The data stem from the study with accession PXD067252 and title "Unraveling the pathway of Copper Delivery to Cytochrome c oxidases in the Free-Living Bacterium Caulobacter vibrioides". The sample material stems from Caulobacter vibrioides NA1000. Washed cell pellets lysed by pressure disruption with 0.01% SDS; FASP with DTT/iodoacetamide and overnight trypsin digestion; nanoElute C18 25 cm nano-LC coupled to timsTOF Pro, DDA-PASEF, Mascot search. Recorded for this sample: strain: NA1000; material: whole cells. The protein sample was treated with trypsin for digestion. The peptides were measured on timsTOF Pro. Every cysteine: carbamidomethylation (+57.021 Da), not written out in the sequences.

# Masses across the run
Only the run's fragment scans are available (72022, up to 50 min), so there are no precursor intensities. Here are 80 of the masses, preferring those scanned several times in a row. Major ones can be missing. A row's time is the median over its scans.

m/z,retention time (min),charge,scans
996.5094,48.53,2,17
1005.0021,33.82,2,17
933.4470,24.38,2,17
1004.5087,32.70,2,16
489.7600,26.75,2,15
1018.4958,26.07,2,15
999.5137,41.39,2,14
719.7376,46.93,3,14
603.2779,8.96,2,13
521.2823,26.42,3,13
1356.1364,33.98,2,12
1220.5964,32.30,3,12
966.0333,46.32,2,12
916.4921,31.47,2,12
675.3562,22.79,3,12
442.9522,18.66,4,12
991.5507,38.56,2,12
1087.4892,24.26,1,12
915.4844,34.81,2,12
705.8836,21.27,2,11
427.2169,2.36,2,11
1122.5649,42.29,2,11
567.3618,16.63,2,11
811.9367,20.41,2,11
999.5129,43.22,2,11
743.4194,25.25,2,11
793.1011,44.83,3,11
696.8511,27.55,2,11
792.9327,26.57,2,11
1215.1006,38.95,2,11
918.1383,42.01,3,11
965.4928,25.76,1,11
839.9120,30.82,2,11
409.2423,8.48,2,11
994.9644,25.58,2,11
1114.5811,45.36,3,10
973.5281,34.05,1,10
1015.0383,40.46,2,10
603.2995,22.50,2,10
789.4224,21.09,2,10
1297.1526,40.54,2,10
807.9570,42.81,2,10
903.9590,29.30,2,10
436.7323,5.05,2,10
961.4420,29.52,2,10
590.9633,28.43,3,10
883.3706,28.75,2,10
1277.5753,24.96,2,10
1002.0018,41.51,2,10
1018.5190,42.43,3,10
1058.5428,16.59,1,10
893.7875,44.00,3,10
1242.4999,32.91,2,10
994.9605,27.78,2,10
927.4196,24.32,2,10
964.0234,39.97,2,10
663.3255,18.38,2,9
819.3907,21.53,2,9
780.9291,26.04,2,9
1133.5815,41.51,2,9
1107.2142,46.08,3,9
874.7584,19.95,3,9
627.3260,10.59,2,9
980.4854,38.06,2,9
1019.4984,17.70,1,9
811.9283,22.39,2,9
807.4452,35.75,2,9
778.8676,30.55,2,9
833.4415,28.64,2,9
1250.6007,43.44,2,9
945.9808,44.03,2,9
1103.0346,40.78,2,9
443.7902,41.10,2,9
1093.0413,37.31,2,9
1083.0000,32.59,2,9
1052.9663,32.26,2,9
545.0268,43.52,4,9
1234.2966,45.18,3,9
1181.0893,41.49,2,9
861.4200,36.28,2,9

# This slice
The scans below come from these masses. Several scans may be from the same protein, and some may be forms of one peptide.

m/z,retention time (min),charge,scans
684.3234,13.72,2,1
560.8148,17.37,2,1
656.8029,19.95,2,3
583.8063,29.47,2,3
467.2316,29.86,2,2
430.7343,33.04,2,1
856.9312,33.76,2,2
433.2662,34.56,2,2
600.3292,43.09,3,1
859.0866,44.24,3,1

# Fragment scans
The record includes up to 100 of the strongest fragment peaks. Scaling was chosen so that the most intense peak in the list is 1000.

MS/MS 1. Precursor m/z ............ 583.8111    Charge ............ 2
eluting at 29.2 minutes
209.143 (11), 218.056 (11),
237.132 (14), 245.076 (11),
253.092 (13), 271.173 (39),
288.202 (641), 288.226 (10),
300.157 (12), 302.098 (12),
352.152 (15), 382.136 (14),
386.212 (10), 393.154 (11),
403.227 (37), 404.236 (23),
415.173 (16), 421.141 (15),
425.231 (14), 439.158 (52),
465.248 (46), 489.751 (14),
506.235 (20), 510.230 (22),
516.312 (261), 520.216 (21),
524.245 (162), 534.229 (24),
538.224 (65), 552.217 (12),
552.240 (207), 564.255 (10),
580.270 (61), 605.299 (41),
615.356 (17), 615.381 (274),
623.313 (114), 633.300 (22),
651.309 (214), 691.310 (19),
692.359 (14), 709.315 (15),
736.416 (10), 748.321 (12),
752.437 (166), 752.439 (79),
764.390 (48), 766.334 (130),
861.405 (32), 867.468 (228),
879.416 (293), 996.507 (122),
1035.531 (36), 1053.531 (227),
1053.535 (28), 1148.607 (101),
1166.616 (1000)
ID: LGEDHVLDIR
Reliability: confident
Alternative assignments: -
Peak assignments: 288.202 is y2 +IR | 403.227 is y3 +D | 516.312 is y4 +L | 615.381 is y5 +V | 752.439 is y6 +H | 867.468 is y7 +D | 996.507 is y8 +E | 1053.531 is y9 +G | 300.157 is b3 +LGE | 552.240 is b5 +DH | 651.309 is b6 +V | 764.390 is b7 +L | 879.416 is b8 +D | 271.173 is y2-17 | 425.231 is y7-18^2 | 489.751 is y8-18^2 | 1035.531 is y9-18 | 534.229 is b5-18 | 633.300 is b6-18 | 861.405 is b8-18 | 524.245 is a5 | 623.313 is a6 | 1166.616 is parent | 237.132 is internal-HV | 245.076 is internal-ED | 253.092 is internal-DH | 302.098 is internal-GED | 382.136 is internal-EDH | 439.158 is internal-GEDH

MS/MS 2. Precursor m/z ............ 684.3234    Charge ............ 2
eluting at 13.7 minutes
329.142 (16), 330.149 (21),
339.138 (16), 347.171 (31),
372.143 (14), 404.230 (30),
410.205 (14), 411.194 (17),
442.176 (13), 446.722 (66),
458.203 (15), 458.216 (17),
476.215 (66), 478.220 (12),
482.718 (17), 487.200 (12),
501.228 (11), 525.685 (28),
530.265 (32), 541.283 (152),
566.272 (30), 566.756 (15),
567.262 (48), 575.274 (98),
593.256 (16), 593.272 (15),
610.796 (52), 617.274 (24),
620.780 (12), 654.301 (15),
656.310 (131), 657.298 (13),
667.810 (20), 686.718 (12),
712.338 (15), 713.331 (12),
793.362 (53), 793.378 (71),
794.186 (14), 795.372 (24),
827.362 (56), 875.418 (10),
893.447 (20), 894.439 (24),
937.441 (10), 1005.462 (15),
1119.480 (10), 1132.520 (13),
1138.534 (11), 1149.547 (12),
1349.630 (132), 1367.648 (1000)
ID: FAQEVHDHTAGR
Reliability: confident
Alternative assignments: -
Peak assignments: 404.230 is y4 | 541.283 is y5 +H | 656.310 is y6 +D | 793.362 is y7 +H | 446.722 is y8^2 +V | 1149.547 is y10 +QE | 610.796 is y11^2 +A | 347.171 is b3 +FAQ | 476.215 is b4 +E | 575.274 is b5 +V | 712.338 is b6 +H | 827.362 is b7 +D | 482.718 is b8^2 +H | 875.418 is y8-17 | 1132.520 is y10-17 | 566.272 is y10-18^2 | 566.756 is y10-17^2 | 330.149 is b3-17 | 458.203 is b4-18 | 1119.480 is b10-17 | 1367.648 is parent | 329.142 is internal-AQE

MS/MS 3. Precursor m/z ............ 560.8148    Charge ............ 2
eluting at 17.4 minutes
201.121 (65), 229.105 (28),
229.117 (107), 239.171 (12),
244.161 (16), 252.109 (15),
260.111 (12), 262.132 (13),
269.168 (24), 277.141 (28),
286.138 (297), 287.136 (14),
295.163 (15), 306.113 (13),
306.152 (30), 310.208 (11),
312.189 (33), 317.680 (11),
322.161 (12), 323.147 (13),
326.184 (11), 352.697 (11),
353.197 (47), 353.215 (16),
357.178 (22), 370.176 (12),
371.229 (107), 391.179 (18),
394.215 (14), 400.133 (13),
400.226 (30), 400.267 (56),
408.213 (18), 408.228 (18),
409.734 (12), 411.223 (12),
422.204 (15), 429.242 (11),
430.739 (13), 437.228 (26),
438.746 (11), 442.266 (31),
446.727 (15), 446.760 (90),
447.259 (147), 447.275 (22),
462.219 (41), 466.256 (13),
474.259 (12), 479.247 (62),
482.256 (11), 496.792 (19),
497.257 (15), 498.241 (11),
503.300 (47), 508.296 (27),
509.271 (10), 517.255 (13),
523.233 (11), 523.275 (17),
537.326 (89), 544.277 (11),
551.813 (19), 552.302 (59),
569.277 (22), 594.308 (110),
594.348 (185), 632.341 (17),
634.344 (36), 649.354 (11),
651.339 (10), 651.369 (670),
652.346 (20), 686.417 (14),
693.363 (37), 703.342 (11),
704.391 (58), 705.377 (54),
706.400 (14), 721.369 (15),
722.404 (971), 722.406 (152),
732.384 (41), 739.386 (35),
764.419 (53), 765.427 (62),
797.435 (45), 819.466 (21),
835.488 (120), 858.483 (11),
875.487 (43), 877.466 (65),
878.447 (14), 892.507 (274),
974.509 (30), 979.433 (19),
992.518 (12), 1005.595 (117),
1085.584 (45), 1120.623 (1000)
ID: DLGIAGGHRPK
Reliability: confident
Alternative assignments: -
Peak assignments: 244.161 is y2 +PK | 400.267 is y3 +R | 537.326 is y4 +H | 594.348 is y5 +G | 651.369 is y6 +G | 326.184 is y6^2 | 722.406 is y7 +A | 835.488 is y8 +I | 892.507 is y9 +G | 446.760 is y9^2 | 1005.595 is y10 +L | 503.300 is y10^2 | 229.117 is b2 +DL | 286.138 is b3 +G | 721.369 is b8 | 877.466 is b9 +R | 974.509 is b10 +P | 634.344 is y6-17 | 317.680 is y6-17^2 | 705.377 is y7-17 | 353.197 is y7-17^2 | 409.734 is y8-17^2 | 875.487 is y9-17 | 509.271 is b6-18 | 703.342 is b8-18 | 479.247 is b10-17^2 | 201.121 is a2 | 693.363 is a8 | 551.813 is parent-18^2 | 552.302 is parent-17^2 | 1120.623 is parent | 252.109 is internal-GGH | 323.147 is internal-AGGH | 408.213 is internal-GGHR

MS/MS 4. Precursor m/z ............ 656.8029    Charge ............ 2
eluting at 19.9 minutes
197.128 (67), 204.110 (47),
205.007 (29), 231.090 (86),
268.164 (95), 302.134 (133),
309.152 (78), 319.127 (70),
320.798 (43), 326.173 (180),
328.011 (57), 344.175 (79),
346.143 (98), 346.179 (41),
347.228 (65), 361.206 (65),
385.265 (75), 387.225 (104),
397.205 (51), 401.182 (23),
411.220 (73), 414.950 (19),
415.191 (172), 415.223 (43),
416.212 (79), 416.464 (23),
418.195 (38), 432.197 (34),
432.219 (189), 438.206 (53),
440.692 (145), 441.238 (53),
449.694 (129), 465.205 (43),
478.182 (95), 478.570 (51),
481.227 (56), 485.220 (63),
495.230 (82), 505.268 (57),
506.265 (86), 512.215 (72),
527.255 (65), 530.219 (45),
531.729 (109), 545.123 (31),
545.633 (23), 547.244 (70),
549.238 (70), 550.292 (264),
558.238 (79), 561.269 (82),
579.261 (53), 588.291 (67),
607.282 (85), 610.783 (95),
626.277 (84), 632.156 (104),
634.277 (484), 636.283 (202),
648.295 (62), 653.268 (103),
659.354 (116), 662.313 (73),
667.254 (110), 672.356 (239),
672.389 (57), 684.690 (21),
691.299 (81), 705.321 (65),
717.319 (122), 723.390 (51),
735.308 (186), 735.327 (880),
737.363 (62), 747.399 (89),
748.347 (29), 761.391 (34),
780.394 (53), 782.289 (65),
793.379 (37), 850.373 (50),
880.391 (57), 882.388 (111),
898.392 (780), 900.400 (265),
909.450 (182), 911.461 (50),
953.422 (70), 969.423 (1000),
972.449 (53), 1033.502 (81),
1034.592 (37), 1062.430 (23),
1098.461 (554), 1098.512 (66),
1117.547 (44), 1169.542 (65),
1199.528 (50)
ID: LTEAYTSDAADR
Reliability: confident
Alternative assignments: -
Peak assignments: 432.219 is y4 | 547.244 is y5 +D | 634.277 is y6 +S | 735.327 is y7 +T | 898.392 is y8 +Y | 449.694 is y8^2 | 969.423 is y9 +A | 485.220 is y9^2 | 1098.461 is y10 +E | 1199.528 is y11 +T | 344.175 is b3 +LTE | 415.223 is b4 +A | 415.191 is y4-17 | 530.219 is y5-17 | 717.319 is y7-18 | 880.391 is y8-18 | 440.692 is y8-18^2 | 197.128 is b2-18 | 326.173 is b3-18 | 397.205 is b4-18 | 748.347 is b7-18 | 387.225 is a4 | 648.295 is parent-17^2 | 302.134 is internal-TEA

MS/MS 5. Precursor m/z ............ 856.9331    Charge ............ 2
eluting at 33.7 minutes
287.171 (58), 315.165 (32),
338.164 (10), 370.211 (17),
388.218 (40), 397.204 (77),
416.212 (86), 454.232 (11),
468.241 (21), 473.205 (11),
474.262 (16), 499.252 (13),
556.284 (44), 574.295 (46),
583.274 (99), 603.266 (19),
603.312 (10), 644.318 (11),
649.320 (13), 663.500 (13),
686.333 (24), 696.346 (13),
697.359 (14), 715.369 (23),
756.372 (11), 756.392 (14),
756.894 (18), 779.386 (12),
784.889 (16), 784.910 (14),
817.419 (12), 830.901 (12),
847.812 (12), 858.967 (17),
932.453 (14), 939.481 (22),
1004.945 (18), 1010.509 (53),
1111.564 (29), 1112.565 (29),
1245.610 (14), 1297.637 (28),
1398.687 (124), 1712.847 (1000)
ID: GSGITWTADKLDAYSK
Reliability: probable
Alternative assignments: -
Peak assignments: 397.204 is y3 +YSK | 468.241 is y4 +A | 583.274 is y5 +D | 696.346 is y6 +L | 939.481 is y8 +DK | 1010.509 is y9 +A | 1111.564 is y10 +T | 556.284 is y10^2 | 1297.637 is y11 +W | 649.320 is y11^2 | 1398.687 is y12 +T | 756.392 is y13^2 +I | 784.910 is y14^2 +G | 315.165 is b4 | 416.212 is b5 +T | 1245.610 is b12 | 756.372 is b8-18 | 1112.565 is b11-18 | 287.171 is a4 | 388.218 is a5 | 1712.847 is parent | 756.894 is y13^2 isotope

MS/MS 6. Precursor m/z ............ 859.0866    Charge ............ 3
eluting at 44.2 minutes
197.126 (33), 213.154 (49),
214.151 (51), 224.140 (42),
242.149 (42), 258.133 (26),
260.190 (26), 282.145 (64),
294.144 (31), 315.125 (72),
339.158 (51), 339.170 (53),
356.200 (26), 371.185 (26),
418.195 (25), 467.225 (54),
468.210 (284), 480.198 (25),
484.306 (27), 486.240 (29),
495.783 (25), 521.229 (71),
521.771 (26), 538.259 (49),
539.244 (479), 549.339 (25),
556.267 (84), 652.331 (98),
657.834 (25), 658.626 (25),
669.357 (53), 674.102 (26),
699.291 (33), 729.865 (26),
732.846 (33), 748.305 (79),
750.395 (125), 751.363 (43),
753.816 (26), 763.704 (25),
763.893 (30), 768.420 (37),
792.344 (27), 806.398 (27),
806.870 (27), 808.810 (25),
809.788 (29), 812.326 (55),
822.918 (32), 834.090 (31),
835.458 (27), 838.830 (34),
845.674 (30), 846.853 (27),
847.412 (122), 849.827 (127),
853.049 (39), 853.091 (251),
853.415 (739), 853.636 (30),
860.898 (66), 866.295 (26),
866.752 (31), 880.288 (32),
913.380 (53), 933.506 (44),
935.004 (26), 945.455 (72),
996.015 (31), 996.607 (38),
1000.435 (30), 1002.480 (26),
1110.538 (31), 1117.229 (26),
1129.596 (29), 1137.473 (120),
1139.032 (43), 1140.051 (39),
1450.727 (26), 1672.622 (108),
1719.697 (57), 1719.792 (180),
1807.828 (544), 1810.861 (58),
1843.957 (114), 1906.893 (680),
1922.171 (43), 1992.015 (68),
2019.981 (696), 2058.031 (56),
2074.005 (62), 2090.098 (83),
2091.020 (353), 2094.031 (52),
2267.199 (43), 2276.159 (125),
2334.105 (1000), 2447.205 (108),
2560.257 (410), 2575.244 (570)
ID: QLGGEALVSLIVEESHTCYQGER
Reliability: confident
Alternative assignments: -
Peak assignments: 812.326 is y6 | 913.380 is y7 +T | 1137.473 is y9 +SH | 860.898 is y14^2 | 1807.828 is y15 +S | 1906.893 is y16 +V | 2019.981 is y17 +L | 2091.020 is y18 +A | 1110.538 is y19^2 +E | 1139.032 is y20^2 +G | 2334.105 is y21 +G | 2447.205 is y22 +L | 242.149 is b2 +QL | 556.267 is b6 | 669.357 is b7 +L | 768.420 is b8 +V | 2074.005 is y18-17 | 224.140 is b2-18 | 282.145 is b3-17 | 339.170 is b4-17 | 467.225 is b5-18 | 468.210 is b5-17 | 538.259 is b6-18 | 539.244 is b6-17 | 652.331 is b7-17 | 214.151 is a2 | 853.091 is parent-18^3 | 853.415 is parent-17^3 | 2575.244 is parent

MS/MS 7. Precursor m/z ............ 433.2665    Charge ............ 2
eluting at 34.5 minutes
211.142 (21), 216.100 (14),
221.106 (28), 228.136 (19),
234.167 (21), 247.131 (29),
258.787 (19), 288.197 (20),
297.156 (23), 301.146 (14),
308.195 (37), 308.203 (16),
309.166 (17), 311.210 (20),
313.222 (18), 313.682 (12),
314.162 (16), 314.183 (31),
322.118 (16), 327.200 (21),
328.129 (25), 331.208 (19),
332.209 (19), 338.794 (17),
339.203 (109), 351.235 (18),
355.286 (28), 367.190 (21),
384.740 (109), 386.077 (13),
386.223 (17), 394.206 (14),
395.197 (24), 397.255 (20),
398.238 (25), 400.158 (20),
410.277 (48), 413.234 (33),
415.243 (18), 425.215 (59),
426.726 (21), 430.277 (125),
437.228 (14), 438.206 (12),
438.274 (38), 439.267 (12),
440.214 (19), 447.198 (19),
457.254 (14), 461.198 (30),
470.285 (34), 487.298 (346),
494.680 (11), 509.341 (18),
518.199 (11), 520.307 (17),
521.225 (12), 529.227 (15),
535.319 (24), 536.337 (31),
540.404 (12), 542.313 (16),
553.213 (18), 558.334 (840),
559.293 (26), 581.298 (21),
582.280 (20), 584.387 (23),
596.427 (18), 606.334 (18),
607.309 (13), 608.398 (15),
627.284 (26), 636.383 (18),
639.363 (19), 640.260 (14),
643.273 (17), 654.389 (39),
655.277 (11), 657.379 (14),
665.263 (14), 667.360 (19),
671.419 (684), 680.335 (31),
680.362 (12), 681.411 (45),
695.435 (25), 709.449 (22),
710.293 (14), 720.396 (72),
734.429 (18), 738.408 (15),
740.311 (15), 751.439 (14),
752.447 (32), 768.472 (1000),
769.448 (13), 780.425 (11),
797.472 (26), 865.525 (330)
ID: PPLAGVVGR
Reliability: confident
Alternative assignments: -
Peak assignments: 331.208 is y3 +VGR | 430.277 is y4 +V | 487.298 is y5 +G | 558.334 is y6 +A | 671.419 is y7 +L | 768.472 is y8 +P | 384.740 is y8^2 | 308.195 is b3 +PPL | 535.319 is b6 +AGV | 314.183 is y3-17 | 654.389 is y7-17 | 751.439 is y8-17 | 865.525 is parent | 211.142 is internal-PL | 228.136 is internal-AGV | 327.200 is internal-AGVV | 339.203 is internal-PLAG | 438.274 is internal-PLAGV

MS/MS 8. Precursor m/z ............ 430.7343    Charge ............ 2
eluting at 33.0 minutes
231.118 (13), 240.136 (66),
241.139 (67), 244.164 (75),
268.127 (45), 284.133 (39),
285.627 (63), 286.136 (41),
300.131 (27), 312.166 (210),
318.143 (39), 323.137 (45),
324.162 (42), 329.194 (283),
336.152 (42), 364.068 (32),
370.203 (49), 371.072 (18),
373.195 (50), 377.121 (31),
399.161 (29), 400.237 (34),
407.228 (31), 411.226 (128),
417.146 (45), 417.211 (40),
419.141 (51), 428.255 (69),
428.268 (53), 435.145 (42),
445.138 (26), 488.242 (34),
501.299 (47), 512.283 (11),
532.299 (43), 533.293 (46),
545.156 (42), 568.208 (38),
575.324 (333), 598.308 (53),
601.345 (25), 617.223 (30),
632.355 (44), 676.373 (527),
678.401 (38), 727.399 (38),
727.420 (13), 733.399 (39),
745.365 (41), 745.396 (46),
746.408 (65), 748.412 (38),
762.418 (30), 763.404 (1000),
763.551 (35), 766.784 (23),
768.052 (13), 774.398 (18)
ID: PSTFVPGR
Reliability: confident
Alternative assignments: -
Peak assignments: 329.194 is y3 +PGR | 428.268 is y4 +V | 575.324 is y5 +F | 676.373 is y6 +T | 763.404 is y7 +S | 286.136 is b3 +PST | 312.166 is y3-17 | 411.226 is y4-17 | 745.396 is y7-18 | 373.195 is y7-18^2 | 268.127 is b3-18 | 318.143 is internal-STF-18 | 336.152 is internal-STF

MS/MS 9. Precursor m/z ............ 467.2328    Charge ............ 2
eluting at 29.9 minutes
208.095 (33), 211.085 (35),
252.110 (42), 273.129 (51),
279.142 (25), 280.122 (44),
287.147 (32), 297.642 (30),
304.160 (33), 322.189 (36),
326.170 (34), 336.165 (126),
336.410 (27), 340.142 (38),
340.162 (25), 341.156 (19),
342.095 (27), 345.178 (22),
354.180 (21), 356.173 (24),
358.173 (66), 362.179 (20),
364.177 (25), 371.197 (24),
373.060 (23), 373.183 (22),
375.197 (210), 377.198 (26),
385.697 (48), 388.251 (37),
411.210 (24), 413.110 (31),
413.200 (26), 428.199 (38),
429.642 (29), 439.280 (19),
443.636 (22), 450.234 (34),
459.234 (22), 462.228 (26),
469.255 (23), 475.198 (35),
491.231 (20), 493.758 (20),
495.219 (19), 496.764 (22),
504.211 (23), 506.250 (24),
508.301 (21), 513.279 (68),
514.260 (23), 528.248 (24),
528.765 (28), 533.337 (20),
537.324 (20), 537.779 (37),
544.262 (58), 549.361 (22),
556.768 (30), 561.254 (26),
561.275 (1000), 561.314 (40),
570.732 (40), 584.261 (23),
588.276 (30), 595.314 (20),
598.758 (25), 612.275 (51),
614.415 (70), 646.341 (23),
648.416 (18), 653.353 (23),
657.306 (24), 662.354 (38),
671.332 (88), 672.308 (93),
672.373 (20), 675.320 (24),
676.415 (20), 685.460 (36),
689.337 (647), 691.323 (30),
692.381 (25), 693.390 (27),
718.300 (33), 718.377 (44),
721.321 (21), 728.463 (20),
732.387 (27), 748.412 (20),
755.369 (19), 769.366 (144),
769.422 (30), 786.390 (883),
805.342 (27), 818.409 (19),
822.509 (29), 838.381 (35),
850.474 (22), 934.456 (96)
ID: FPQWAER
Reliability: confident
Alternative assignments: -
Peak assignments: 304.160 is y2 +ER | 375.197 is y3 +A | 561.275 is y4 +W | 689.337 is y5 +Q | 345.178 is y5^2 | 786.390 is y6 +P | 373.183 is b3 +FPQ | 358.173 is y3-17 | 671.332 is y5-18 | 672.308 is y5-17 | 336.165 is y5-18^2 | 769.366 is y6-17 | 612.275 is internal-PQWAE

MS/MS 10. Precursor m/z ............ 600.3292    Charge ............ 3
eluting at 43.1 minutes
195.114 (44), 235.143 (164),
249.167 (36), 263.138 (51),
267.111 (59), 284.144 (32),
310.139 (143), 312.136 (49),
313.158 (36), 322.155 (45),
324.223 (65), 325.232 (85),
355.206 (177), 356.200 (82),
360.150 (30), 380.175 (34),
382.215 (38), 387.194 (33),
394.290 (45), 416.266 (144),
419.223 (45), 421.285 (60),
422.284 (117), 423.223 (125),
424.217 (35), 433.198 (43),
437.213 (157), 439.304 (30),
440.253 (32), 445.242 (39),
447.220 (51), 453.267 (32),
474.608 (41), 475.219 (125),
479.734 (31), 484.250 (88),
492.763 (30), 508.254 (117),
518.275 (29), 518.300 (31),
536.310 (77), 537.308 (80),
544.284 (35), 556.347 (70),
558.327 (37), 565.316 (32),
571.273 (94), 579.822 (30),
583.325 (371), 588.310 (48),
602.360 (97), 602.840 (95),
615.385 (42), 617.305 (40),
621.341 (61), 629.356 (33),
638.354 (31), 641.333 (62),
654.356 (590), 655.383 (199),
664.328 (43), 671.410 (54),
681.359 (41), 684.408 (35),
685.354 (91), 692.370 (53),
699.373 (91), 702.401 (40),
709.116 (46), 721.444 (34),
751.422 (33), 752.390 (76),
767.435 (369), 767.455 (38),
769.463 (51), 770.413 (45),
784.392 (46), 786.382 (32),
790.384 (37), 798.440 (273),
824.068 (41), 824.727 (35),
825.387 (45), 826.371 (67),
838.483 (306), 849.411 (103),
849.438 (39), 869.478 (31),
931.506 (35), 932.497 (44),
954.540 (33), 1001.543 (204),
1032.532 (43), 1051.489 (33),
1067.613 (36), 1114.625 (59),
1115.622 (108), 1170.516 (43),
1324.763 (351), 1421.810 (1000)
ID: YVDPPLLYAIAVEHAK
Reliability: confident
Alternative assignments: -
Peak assignments: 355.206 is y3 +HAK | 484.250 is y4 +E | 583.325 is y5 +V | 654.356 is y6 +A | 767.435 is y7 +I | 838.483 is y8 +A | 1001.543 is y9 +Y | 1114.625 is y10 +L | 1324.763 is y12 +PL | 1421.810 is y13 +P | 474.608 is y13^3 | 263.138 is b2 +YV | 475.219 is b4 +DP | 685.354 is b6 +PL | 798.440 is b7 +L | 1032.532 is b9 +YA | 565.316 is y5-18 | 492.763 is y9-17^2 | 702.401 is y13-18^2 | 360.150 is b3-18 | 235.143 is a2 | 447.220 is a4 | 195.114 is internal-PP | 310.139 is internal-DPP | 423.223 is internal-DPPL | 437.213 is internal-AVEH | 558.327 is internal-PLLYA | 655.383 is internal-PPLLYA | 671.410 is internal-PLLYAI

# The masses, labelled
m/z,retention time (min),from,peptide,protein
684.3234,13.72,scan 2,FAQEVHDHTAGR,Patatin family phospholipase domain protein (A0A0H3CAH3)
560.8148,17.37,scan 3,DLGIAGGHRPK,O-antigen polymerase (A0A0H3C4R6)
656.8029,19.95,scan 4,LTEAYTSDAADR,Patatin family phospholipase domain protein (A0A0H3CAH3)
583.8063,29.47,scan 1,LGEDHVLDIR,queC
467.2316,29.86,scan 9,FPQWAER,queC
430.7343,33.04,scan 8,PSTFVPGR,queC
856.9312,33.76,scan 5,GSGITWTADKLDAYSK,Cytochrome c (A0A0H3CA31)
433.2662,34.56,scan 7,PPLAGVVGR,Cytochrome c (A0A0H3CA31)
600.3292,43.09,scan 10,YVDPPLLYAIAVEHAK,Patatin family phospholipase domain protein (A0A0H3CAH3)
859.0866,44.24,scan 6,QLGGEALVSLIVEESHTCYQGER,queC

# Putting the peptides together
- Scans 1, 6, 8 and 9: 4 peptides of 7-cyano-7-deazaguanine synthase (queC, B8H3X3). These scans cover residues 62-78, 102-109 and 184-206 of its 242 residues.
- Scans 2, 4 and 10: 3 peptides of Patatin family phospholipase domain protein (CCNA_02996, A0A0H3CAH3). These scans cover residues 56-67, 126-137 and 165-180 of its 397 residues.
- Scans 5 and 7: 2 peptides of Cytochrome c (CCNA_01704, A0A0H3CA31). These scans cover residues 48-56 and 72-87 of its 120 residues.